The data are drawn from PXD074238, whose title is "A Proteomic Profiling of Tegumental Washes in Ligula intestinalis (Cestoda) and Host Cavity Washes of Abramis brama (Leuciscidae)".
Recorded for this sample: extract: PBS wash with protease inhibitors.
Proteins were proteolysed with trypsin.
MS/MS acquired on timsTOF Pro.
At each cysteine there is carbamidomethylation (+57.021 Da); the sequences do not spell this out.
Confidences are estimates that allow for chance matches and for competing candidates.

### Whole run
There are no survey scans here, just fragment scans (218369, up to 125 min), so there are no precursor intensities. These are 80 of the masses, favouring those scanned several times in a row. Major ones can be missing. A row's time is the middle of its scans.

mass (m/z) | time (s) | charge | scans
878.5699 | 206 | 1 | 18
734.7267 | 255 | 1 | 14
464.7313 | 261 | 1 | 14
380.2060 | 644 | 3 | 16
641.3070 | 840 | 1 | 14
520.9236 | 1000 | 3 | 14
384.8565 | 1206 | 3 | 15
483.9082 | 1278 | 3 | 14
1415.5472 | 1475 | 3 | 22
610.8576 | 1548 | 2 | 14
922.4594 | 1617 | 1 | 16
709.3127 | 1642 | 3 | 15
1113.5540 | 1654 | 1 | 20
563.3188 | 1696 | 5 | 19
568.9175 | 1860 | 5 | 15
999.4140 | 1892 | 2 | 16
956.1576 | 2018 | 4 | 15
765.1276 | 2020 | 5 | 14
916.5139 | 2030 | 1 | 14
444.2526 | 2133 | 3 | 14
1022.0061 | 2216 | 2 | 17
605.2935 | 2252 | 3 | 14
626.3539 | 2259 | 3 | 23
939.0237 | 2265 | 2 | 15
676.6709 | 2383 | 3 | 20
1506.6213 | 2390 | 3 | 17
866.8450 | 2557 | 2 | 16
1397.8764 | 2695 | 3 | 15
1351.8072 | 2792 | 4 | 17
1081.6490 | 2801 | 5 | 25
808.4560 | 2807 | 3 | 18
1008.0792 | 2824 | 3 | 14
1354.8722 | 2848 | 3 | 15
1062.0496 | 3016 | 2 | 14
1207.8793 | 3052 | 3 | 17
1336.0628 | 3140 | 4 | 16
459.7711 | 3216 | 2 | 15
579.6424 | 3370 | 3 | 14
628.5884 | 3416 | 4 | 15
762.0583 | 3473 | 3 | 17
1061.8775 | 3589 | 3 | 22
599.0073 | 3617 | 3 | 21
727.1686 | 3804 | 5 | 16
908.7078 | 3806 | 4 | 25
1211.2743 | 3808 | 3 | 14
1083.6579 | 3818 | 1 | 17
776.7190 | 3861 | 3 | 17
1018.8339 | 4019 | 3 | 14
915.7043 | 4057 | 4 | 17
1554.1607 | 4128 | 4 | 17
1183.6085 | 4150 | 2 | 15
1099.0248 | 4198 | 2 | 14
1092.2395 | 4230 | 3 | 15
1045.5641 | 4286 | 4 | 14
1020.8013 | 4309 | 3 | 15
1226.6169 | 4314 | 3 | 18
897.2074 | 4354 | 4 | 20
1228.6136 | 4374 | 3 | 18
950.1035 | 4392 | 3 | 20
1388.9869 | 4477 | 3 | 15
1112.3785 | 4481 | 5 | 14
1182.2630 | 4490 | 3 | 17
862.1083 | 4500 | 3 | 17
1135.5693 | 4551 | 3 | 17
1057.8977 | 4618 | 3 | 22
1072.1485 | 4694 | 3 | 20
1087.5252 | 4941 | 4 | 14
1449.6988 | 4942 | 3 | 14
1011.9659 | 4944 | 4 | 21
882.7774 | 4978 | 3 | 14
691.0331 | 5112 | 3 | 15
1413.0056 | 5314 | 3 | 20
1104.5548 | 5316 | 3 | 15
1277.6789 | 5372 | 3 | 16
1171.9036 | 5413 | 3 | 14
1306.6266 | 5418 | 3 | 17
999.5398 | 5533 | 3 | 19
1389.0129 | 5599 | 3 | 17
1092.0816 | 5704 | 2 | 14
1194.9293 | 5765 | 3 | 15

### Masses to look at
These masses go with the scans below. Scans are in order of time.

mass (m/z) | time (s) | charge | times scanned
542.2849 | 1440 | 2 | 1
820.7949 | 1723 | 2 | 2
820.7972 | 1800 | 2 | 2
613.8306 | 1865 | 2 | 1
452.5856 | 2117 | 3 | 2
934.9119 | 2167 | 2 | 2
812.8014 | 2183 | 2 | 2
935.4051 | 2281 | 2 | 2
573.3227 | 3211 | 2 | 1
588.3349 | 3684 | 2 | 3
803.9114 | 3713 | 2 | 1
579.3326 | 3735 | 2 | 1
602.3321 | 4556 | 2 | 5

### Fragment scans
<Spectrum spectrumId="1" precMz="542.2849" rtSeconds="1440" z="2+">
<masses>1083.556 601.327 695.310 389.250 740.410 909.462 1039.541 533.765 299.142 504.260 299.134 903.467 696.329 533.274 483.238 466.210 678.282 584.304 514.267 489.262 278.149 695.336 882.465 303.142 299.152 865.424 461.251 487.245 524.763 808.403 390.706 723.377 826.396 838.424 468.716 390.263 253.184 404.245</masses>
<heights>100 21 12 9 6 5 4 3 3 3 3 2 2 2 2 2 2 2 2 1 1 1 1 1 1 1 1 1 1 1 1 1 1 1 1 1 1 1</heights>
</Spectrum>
Peaks accounted for:
- y3, 389.25
- y5, 601.33
- b3, 483.24
- b5, 695.31
- b6, 808.40
- b7, 909.46
- y4-NH3, 487.25
- y5-NH3, 584.30
- y6-NH3, 740.41
- y7-NH3, 903.47
- b3-NH3, 466.21
- b5-NH3, 678.28
- a2, 299.14
- precursor-H2O++, 533.27
- precursor-NH3++, 533.77
- precursor, 1083.56
What it could be:
#1 YYRPDLTR - fairly high, 95%

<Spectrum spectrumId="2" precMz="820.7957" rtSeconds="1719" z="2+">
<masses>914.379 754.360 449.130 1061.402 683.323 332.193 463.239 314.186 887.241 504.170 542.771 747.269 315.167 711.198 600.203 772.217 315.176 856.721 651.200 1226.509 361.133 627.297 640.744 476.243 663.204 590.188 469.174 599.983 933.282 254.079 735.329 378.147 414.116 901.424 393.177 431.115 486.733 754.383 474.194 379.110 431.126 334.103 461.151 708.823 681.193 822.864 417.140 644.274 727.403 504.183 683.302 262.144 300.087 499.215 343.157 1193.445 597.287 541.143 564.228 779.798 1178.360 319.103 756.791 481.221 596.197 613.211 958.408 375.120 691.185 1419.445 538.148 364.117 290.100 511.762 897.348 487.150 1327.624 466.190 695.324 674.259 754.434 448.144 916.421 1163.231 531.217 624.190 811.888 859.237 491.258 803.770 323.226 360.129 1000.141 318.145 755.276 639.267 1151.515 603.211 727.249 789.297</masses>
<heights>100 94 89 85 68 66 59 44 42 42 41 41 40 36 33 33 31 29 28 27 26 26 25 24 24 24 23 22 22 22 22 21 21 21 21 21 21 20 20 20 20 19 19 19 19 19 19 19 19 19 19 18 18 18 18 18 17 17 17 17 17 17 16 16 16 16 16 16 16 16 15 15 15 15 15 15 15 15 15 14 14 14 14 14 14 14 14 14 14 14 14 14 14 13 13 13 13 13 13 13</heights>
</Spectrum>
Peaks accounted for:
- y3, 332.19
- y4, 463.24
- y6, 683.32
- y7, 754.36
- y8, 914.38
- y9, 1061.40
- y9++, 531.22
- y13++, 755.28
- b4, 449.13
- b7, 887.24
- b10, 1178.36
- y3-NH3, 315.17
- y8-NH3, 897.35
- y9-CH4SO++, 499.22
- b4-H2O, 431.13
- b12-H2O, 1419.45
- a3, 334.10
- internal-M(ox)CA, 379.11
What it could be:
#1 MDDSMM(ox)CAGYMQGK - medium, 75%
#2 MDDSM(ox)MCAGYMQGK - very low, 20%

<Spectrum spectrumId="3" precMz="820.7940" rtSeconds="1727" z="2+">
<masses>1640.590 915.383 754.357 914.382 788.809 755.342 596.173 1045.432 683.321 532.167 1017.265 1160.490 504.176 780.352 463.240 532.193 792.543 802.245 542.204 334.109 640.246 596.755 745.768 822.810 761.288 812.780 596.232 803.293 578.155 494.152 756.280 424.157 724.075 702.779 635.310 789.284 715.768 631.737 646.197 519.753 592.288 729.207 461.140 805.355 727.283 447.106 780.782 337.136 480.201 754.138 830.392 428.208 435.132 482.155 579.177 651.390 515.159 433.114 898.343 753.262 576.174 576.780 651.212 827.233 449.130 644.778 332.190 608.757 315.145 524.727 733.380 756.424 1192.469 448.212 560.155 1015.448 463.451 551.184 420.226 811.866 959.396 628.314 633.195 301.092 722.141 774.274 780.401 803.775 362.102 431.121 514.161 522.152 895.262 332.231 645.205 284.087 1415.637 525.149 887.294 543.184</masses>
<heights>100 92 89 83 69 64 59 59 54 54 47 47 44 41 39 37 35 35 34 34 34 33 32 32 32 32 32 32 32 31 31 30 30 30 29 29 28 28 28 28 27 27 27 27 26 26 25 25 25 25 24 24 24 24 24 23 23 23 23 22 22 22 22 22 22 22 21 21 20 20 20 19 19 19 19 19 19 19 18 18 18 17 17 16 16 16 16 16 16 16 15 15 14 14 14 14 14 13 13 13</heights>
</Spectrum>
Peaks accounted for:
- y3, 332.19
- y4, 463.24
- y6, 683.32
- y7, 754.36
- y8, 914.38
- y9, 1045.43
- y10, 1192.47
- y11++, 640.25
- b3, 362.10
- b4, 449.13
- b5, 596.17
- y11-NH3++, 631.74
- b4-H2O, 431.12
- b5-H2O, 578.16
- a3, 334.11
- precursor, 1640.59
- y8 13C, 915.38
What it could be:
#1 MDDSM(ox)MCAGYMQGK - high, 99%

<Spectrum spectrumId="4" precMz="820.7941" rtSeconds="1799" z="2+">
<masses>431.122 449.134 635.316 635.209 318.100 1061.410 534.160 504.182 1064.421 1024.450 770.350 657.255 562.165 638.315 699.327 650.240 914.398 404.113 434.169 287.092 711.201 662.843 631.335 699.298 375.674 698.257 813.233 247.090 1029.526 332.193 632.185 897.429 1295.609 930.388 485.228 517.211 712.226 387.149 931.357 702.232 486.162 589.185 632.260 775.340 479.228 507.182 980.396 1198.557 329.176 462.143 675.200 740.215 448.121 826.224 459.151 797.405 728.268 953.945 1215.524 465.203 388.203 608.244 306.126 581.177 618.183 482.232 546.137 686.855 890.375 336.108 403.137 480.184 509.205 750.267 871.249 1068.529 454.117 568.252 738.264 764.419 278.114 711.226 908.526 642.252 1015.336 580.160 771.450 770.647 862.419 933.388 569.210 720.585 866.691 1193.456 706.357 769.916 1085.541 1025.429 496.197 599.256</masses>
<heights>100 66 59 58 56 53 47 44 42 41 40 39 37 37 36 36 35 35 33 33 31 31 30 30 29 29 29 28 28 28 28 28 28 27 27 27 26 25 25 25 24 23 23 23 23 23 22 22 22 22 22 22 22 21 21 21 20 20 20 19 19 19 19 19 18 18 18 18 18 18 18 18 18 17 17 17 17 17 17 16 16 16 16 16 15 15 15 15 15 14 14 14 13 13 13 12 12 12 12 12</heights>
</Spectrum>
Peaks accounted for:
- y3, 332.19
- y4, 479.23
- y6, 699.33
- y7, 770.35
- y8, 930.39
- y9, 1061.41
- b4, 449.13
- b6, 711.23
- b7, 871.25
- y6-CH4SO, 635.32
- y7-CH4SO, 706.36
- b4-H2O, 431.12
- b5-H2O, 562.17
What it could be:
#1 MDDSMMCAGYM(ox)QGK - high, 99%

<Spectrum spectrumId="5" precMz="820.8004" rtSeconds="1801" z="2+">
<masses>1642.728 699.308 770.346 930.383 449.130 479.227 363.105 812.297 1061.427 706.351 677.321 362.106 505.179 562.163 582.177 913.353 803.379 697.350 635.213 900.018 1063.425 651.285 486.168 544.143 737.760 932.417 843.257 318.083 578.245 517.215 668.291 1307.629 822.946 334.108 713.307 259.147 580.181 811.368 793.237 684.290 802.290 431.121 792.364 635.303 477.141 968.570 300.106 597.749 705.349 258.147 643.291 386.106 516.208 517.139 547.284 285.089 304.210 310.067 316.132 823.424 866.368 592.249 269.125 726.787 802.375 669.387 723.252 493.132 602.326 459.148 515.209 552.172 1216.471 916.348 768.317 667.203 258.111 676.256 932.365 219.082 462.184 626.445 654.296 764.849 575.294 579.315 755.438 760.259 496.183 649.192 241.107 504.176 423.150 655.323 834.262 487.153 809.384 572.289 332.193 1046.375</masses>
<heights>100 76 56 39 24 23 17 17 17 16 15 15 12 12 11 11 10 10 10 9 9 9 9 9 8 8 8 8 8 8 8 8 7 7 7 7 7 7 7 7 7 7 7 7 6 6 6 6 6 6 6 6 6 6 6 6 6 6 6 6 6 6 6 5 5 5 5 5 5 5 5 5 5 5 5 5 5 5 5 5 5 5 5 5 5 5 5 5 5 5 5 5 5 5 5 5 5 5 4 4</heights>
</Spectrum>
The same precursor as scan 4 and at about the same time. Shared peaks include that scan's b4, y3, y4, y7, y8 and y9.
Peaks accounted for:
- y3, 332.19
- y4, 479.23
- y6, 699.31
- y7, 770.35
- y8, 930.38
- y9, 1061.43
- b3, 362.11
- b4, 449.13
- b5, 580.18
- y7-CH4SO, 706.35
- y8-NH3, 913.35
- b4-H2O, 431.12
- b5-H2O, 562.16
- a2, 219.08
- a3, 334.11
- precursor-NH3++, 812.30
- internal-GYM(ox)Q, 496.18
What it could be:
#1 MDDSMMCAGYM(ox)QGK - high, 99%

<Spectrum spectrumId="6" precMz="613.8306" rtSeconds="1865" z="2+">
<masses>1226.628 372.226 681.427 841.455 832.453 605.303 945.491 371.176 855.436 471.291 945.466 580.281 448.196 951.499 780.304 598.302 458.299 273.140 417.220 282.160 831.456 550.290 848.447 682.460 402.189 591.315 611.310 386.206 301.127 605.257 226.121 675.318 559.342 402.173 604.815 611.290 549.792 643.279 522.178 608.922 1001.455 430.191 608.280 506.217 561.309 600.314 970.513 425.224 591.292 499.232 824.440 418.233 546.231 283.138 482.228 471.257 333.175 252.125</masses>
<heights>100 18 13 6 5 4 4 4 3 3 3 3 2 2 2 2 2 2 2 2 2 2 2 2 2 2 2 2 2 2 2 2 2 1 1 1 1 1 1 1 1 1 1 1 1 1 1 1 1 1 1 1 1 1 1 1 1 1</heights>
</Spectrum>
Peaks accounted for:
- y3, 372.23
- y4, 471.29
- y6, 681.43
- y7, 841.46
- b4, 386.21
- b5, 546.23
- b6, 643.28
- b8, 855.44
- y7-NH3, 824.44
- precursor-H2O++, 604.82
- internal-CPI, 371.18
- internal-IQCP, 499.23
What it could be:
#1 SGIQCPIVPQK - high, 99%

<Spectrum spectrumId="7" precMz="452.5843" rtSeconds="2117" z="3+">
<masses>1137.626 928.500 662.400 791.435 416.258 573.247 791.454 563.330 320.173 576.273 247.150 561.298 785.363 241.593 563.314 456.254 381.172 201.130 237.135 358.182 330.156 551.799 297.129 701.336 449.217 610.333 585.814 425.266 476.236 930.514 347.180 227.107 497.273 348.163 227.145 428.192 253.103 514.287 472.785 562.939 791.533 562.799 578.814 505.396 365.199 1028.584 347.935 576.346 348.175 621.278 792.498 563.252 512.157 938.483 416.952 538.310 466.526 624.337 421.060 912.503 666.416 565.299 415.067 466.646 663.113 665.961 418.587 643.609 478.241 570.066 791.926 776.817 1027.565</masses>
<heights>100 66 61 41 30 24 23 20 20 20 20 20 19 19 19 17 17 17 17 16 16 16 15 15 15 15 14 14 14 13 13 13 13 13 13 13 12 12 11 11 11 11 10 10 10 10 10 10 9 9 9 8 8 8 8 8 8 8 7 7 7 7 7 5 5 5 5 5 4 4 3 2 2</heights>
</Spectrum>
Peaks accounted for:
- y3, 416.26
- y4, 563.33
- y5, 662.40
- y6, 791.44
- y7, 928.50
- y8, 1027.57
- y8++, 514.29
- b5, 565.30
- y9-H2O, 1137.63
What it could be:
#1 TVQVHEVFLQR - high, 99%

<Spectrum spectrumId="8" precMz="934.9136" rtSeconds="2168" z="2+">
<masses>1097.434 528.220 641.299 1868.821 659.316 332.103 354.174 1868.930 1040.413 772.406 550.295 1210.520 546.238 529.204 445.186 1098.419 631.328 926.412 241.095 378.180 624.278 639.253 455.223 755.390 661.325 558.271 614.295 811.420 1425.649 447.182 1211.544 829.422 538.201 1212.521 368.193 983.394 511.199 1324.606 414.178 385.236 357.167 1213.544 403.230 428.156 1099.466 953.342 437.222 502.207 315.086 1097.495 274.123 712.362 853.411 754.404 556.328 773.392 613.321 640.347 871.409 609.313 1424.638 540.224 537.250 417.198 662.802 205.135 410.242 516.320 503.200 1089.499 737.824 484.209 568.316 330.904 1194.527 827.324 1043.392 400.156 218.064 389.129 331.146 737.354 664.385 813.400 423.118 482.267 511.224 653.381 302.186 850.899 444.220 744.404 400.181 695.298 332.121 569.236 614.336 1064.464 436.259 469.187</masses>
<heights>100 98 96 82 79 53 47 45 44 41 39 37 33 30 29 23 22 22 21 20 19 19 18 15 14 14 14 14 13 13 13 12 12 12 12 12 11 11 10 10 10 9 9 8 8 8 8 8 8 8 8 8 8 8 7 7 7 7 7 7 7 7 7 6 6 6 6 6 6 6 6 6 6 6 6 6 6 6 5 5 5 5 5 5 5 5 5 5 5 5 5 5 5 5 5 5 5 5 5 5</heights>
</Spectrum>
Peaks accounted for:
- y3, 378.18
- y5, 639.25
- y9, 983.39
- y10, 1040.41
- y11, 1097.43
- y12, 1210.52
- y14, 1424.64
- b3, 332.10
- b4, 445.19
- b5, 546.24
- b6, 659.32
- b7, 772.41
- b8, 829.42
- y11-H2O++, 540.22
- b4-NH3, 428.16
- b5-H2O, 528.22
- b5-NH3, 529.20
- b6-H2O, 641.30
- b8-H2O, 811.42
- b13-NH3, 1213.54
- a7, 744.40
- precursor-NH3++, 926.41
- precursor, 1868.82
- internal-CI, 274.12
What it could be:
#1 NGCITIIGGGDTATCCAK - high, 99%

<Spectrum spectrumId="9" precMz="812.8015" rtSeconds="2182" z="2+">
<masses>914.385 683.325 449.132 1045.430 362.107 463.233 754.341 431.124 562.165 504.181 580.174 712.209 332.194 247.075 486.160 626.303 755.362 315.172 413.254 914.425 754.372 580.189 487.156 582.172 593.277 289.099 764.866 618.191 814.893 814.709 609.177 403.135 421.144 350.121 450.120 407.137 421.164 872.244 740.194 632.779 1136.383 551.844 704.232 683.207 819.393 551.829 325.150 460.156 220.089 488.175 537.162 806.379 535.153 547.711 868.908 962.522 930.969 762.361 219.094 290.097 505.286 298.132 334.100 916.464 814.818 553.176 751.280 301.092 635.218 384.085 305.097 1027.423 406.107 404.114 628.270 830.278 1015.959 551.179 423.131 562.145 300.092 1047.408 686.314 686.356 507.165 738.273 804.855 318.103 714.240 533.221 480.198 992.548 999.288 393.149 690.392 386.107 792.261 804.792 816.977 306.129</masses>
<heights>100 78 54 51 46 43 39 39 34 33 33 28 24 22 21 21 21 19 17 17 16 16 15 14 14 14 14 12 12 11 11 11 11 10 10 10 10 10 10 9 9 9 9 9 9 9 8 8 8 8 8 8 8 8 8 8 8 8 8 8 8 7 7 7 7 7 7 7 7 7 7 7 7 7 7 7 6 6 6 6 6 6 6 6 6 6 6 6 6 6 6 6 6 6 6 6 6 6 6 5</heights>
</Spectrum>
Compared with scan 3, this peptide measures about 15.98 Da lighter. The peaks in common include that scan's b3, b4, y3, y4, y6, y7, y8 and y9. Moved by the same mass: scan 3's b5 to 580.17.
Peaks accounted for:
- y3, 332.19
- y4, 463.23
- y5, 626.30
- y6, 683.33
- y7, 754.34
- y8, 914.39
- y9, 1045.43
- b2, 247.08
- b3, 362.11
- b4, 449.13
- b5, 580.17
- b9, 999.29
- y3-NH3, 315.17
- y13-H2O++, 738.27
- b4-H2O, 431.12
- b5-H2O, 562.17
- internal-CAG, 289.10
- internal-SMM, 350.12
What it could be:
#1 MDDSMMCAGYMQGK - high, 99%

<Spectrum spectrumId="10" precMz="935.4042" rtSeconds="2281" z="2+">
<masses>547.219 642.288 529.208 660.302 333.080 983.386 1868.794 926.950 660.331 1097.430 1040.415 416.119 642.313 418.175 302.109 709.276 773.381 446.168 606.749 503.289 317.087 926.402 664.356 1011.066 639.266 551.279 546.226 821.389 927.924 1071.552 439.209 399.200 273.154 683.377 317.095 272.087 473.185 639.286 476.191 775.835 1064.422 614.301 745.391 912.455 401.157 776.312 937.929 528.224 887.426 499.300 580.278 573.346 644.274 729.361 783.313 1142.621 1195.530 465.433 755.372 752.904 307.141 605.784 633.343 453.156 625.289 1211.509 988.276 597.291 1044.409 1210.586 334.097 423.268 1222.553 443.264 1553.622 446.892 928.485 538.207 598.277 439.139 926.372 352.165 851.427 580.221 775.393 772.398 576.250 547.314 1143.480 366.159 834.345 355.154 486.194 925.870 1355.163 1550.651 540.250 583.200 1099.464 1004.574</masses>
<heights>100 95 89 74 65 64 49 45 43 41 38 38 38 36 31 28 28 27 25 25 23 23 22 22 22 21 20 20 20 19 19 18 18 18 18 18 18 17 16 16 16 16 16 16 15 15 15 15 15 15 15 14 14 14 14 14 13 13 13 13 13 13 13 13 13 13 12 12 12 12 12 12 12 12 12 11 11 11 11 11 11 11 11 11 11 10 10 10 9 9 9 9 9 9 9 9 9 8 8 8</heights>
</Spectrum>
Compared with scan 8, the neutral mass is about 0.98 Da heavier. Shared peaks include that scan's y5, y9, y10 and y11. Shifted by that mass: that scan's b3 to 333.08, b4 to 446.17, b5 to 547.22, b6 to 660.30, b7 to 773.38.
Peaks accounted for:
- y4, 538.21
- y5, 639.27
- y8, 926.37
- y9, 983.39
- y10, 1040.42
- y11, 1097.43
- b3, 333.08
- b4, 446.17
- b5, 547.22
- b6, 660.30
- b7, 773.38
- b9, 887.43
- b5-H2O, 529.21
- b6-H2O, 642.29
- b7-H2O, 755.37
- b12-NH3, 1143.48
- a4, 418.18
- a7, 745.39
- precursor-H2O++, 926.40
What it could be:
#1 N(deam)GCITIIGGGDTATCCAK - high, 99%

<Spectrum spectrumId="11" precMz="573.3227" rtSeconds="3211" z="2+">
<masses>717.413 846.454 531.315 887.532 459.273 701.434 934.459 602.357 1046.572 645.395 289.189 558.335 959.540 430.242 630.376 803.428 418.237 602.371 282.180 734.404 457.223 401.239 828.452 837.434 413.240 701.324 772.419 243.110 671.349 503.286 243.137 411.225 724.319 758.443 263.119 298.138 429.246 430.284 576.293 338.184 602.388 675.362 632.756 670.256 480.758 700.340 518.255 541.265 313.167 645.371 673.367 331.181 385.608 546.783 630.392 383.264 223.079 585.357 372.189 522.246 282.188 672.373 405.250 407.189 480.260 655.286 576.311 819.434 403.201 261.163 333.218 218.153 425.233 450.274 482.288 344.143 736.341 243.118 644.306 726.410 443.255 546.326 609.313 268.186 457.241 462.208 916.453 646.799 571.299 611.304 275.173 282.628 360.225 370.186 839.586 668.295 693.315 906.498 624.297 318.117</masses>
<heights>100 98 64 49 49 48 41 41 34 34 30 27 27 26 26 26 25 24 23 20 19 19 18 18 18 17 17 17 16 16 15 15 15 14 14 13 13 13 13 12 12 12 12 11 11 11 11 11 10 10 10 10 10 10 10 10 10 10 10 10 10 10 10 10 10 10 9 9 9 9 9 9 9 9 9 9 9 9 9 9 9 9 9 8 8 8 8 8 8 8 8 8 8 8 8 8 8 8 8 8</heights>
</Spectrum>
Peaks accounted for:
- y2, 218.15
- y3, 289.19
- y4, 418.24
- y5, 531.32
- y6, 630.38
- y7, 717.41
- y8, 846.45
- y9, 959.54
- y10, 1046.57
- y8-H2O, 828.45
- b3-H2O, 282.18
- b4-H2O, 411.23
- internal-VLEA, 413.24
What it could be:
#1 VSLESVLEAAK - high, 99%

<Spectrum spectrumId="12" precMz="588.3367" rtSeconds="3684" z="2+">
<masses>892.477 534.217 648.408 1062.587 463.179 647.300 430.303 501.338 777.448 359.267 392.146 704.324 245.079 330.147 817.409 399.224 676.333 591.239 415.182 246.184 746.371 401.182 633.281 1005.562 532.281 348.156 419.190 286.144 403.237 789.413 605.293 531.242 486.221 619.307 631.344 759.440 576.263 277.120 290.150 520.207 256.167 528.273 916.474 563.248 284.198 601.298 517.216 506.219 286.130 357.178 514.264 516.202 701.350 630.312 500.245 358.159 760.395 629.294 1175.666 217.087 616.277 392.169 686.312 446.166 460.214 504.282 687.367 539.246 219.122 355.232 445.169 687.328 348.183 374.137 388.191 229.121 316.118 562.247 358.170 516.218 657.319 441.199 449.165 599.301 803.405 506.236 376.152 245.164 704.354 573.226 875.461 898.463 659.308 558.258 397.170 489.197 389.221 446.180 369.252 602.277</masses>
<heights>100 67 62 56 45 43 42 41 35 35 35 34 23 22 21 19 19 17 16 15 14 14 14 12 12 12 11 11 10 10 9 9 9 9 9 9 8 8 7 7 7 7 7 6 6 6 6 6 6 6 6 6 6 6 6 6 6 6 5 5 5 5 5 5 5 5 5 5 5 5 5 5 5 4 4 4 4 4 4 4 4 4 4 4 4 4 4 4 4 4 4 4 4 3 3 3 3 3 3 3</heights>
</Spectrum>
Peaks accounted for:
- y2, 246.18
- y3, 359.27
- y4, 430.30
- y5, 501.34
- y6, 648.41
- y7, 777.45
- y7++, 389.22
- y8, 892.48
- y9, 1005.56
- y10, 1062.59
- b3, 284.20
- b4, 399.22
- b5, 528.27
- b7, 746.37
- b8, 817.41
- y7-H2O, 759.44
- y8-NH3, 875.46
- b6-H2O, 657.32
- a8, 789.41
- precursor, 1175.67
- internal-AAL, 256.17
- internal-FAA, 290.15
- internal-EFA-H2O, 330.15
- internal-EFA, 348.16
- internal-AALV, 355.23
- internal-IDE, 358.16
- internal-DEF-H2O, 374.14
- internal-DEF, 392.15
- internal-FAAL, 403.24
- internal-GIDE, 415.18
- internal-EFAA, 419.19
- internal-DEFA, 463.18
What it could be:
#1 IGIDEFAALVK - high, 99%

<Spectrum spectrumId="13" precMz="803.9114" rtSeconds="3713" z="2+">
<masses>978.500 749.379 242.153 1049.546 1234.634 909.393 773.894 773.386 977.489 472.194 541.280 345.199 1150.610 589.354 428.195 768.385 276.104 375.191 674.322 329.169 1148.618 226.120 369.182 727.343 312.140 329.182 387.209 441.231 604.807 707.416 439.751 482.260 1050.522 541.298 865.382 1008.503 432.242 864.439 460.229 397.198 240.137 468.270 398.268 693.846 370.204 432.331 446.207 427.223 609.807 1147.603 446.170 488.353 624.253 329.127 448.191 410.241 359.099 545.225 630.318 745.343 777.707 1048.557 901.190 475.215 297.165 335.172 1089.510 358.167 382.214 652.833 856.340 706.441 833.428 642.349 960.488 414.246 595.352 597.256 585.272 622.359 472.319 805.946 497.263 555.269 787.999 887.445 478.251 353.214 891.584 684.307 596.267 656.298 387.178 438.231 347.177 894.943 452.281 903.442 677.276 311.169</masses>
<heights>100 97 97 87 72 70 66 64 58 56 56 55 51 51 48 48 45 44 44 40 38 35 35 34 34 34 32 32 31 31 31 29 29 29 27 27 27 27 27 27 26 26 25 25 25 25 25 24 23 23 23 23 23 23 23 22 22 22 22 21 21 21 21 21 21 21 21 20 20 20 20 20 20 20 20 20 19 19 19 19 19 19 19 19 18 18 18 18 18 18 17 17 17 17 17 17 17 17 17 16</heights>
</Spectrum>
Peaks accounted for:
- y5, 589.35
- y6, 749.38
- y8, 977.49
- y10, 1147.60
- y11, 1234.63
- y14++, 768.39
- b3, 242.15
- b5, 460.23
- b7, 630.32
- b8, 745.34
- y8-NH3, 960.49
- y12-H2O++, 674.32
- b6-H2O, 541.28
- b8-H2O, 727.34
What it could be:
#1 AIGMSVADLCESILK - high, 99%

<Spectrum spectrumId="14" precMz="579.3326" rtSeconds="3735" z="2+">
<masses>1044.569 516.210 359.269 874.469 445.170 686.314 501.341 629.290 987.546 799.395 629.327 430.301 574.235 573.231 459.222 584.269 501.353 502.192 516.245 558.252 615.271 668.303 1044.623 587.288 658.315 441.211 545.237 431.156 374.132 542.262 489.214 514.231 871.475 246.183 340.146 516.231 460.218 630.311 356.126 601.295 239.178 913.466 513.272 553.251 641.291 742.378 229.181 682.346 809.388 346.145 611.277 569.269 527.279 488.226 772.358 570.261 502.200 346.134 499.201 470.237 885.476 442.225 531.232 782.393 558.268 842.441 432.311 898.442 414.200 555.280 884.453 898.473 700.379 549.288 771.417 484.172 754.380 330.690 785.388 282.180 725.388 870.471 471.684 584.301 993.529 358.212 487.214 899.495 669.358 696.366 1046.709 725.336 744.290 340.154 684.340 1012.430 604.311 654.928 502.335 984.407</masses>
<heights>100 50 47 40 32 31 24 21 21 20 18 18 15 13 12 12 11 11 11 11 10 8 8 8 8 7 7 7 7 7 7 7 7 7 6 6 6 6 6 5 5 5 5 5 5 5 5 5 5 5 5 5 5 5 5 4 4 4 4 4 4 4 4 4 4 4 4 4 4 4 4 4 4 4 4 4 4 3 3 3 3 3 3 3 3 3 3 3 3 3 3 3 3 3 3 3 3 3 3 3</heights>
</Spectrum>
Relative to scan 12, this peptide measures about 18.01 Da lighter. Shared peaks include scan 12's y2, y3, y4 and y5. Shifted by that mass: scan 12's b8 to 799.40, y8 to 874.47, y9 to 987.55, y10 to 1044.57.
Peaks accounted for:
- y2, 246.18
- y3, 359.27
- y4, 430.30
- y5, 501.34
- y8, 874.47
- y9, 987.55
- y10, 1044.57
- b8, 799.40
- b10-H2O, 993.53
- internal-D(-h2o)EF-H2O, 356.13
- internal-D(-h2o)EF, 374.13
- internal-D(-h2o)EFA, 445.17
What it could be:
#1 IGID(-h2o)EFAALVK - low, 60%
#2 IGIDE(-h2o)FAALVK - very low, 25%

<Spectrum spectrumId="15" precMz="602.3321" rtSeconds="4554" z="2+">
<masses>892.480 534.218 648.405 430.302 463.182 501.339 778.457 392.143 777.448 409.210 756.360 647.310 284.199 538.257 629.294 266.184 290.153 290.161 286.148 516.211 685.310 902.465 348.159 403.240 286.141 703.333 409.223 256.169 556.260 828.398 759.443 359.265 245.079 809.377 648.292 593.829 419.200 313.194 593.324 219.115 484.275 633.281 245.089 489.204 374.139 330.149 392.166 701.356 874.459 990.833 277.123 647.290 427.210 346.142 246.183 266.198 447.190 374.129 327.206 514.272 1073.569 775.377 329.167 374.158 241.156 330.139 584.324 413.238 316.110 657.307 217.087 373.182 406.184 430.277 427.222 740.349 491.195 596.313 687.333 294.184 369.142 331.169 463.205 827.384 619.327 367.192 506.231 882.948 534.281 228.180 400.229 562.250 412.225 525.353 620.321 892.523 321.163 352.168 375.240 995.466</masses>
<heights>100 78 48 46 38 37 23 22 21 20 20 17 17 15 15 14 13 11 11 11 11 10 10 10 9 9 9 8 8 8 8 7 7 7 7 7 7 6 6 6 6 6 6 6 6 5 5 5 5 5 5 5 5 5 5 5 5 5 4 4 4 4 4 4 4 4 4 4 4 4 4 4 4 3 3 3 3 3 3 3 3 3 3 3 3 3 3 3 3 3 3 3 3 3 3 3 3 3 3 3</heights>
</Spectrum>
Against scan 12, the neutral mass is about 27.99 Da heavier. Shared peaks include scan 12's y2, y3, y4, y5, y6, y7 and y8. Shifted by that mass: that scan's b4 to 427.22, b5 to 556.26.
Peaks accounted for:
- y2, 246.18
- y3, 359.27
- y4, 430.30
- y5, 501.34
- y6, 648.41
- y7, 777.45
- y8, 892.48
- b4, 427.22
- b5, 556.26
- b6, 703.33
- y7-H2O, 759.44
- y8-H2O, 874.46
- b3-H2O, 294.18
- b4-H2O, 409.21
- b5-H2O, 538.26
- b6-H2O, 685.31
- b7-H2O, 756.36
- b8-H2O, 827.38
- a3, 284.20
- precursor-H2O++, 593.32
- precursor-NH3++, 593.83
- internal-GID, 286.14
- internal-DEF, 392.14
- internal-DEFA, 463.18
What it could be:
#1 (fo)-IGIDEFAALVK - medium, 80%

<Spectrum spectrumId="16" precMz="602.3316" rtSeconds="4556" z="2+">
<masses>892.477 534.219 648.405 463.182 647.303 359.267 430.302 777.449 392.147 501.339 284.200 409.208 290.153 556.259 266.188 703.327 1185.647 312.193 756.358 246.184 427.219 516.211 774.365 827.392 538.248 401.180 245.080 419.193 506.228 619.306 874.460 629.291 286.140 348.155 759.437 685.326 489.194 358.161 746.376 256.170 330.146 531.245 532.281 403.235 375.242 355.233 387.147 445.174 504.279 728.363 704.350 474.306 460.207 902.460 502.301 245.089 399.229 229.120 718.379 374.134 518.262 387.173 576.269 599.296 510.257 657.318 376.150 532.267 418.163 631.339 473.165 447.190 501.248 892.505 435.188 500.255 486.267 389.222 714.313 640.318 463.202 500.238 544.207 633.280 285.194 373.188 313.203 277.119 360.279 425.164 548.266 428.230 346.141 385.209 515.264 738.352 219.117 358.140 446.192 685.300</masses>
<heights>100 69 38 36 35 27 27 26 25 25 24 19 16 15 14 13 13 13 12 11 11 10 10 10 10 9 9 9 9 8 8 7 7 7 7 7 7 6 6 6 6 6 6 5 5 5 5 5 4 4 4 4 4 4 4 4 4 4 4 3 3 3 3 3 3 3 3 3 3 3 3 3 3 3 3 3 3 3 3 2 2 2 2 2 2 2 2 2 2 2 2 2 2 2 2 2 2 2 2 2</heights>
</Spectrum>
Against scan 12, the neutral mass is about 27.99 Da heavier. The peaks in common include that scan's y2, y3, y4, y5, y6, y7 and y8. Shifted by that mass: that scan's b3 to 312.19, b4 to 427.22, b5 to 556.26, b7 to 774.37.
Peaks accounted for:
- y2, 246.18
- y3, 359.27
- y4, 430.30
- y5, 501.34
- y6, 648.41
- y7, 777.45
- y8, 892.48
- b3, 312.19
- b4, 427.22
- b5, 556.26
- b6, 703.33
- b7, 774.37
- y7-H2O, 759.44
- y8-H2O, 874.46
- b4-H2O, 409.21
- b5-H2O, 538.25
- b6-H2O, 685.33
- b7-H2O, 756.36
- b8-H2O, 827.39
- a3, 284.20
- internal-ID, 229.12
- internal-EF, 277.12
- internal-GID, 286.14
- internal-EFA-H2O, 330.15
- internal-EFA, 348.16
- internal-AALV, 355.23
- internal-IDE, 358.16
- internal-DEF-H2O, 374.13
- internal-DEF, 392.15
- internal-FAAL, 403.24
- internal-EFAA, 419.19
- internal-DEFA, 463.18
What it could be:
#1 (fo)-IGIDEFAALVK - fairly high, 90%

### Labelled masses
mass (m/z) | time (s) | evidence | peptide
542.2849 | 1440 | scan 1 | YYRPDLTR
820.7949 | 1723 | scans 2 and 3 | MDDSM(ox)MCAGYMQGK
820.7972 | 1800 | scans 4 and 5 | MDDSMMCAGYM(ox)QGK
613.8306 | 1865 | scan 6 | SGIQCPIVPQK
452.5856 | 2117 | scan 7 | TVQVHEVFLQR
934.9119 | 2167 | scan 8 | NGCITIIGGGDTATCCAK
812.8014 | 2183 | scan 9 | MDDSMMCAGYMQGK
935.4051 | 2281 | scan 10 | N(deam)GCITIIGGGDTATCCAK
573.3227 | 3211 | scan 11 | VSLESVLEAAK
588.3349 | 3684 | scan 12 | IGIDEFAALVK
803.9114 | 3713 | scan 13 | AIGMSVADLCESILK
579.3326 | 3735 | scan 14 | IGID(-h2o)EFAALVK (site uncertain)
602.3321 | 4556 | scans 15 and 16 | (fo)-IGIDEFAALVK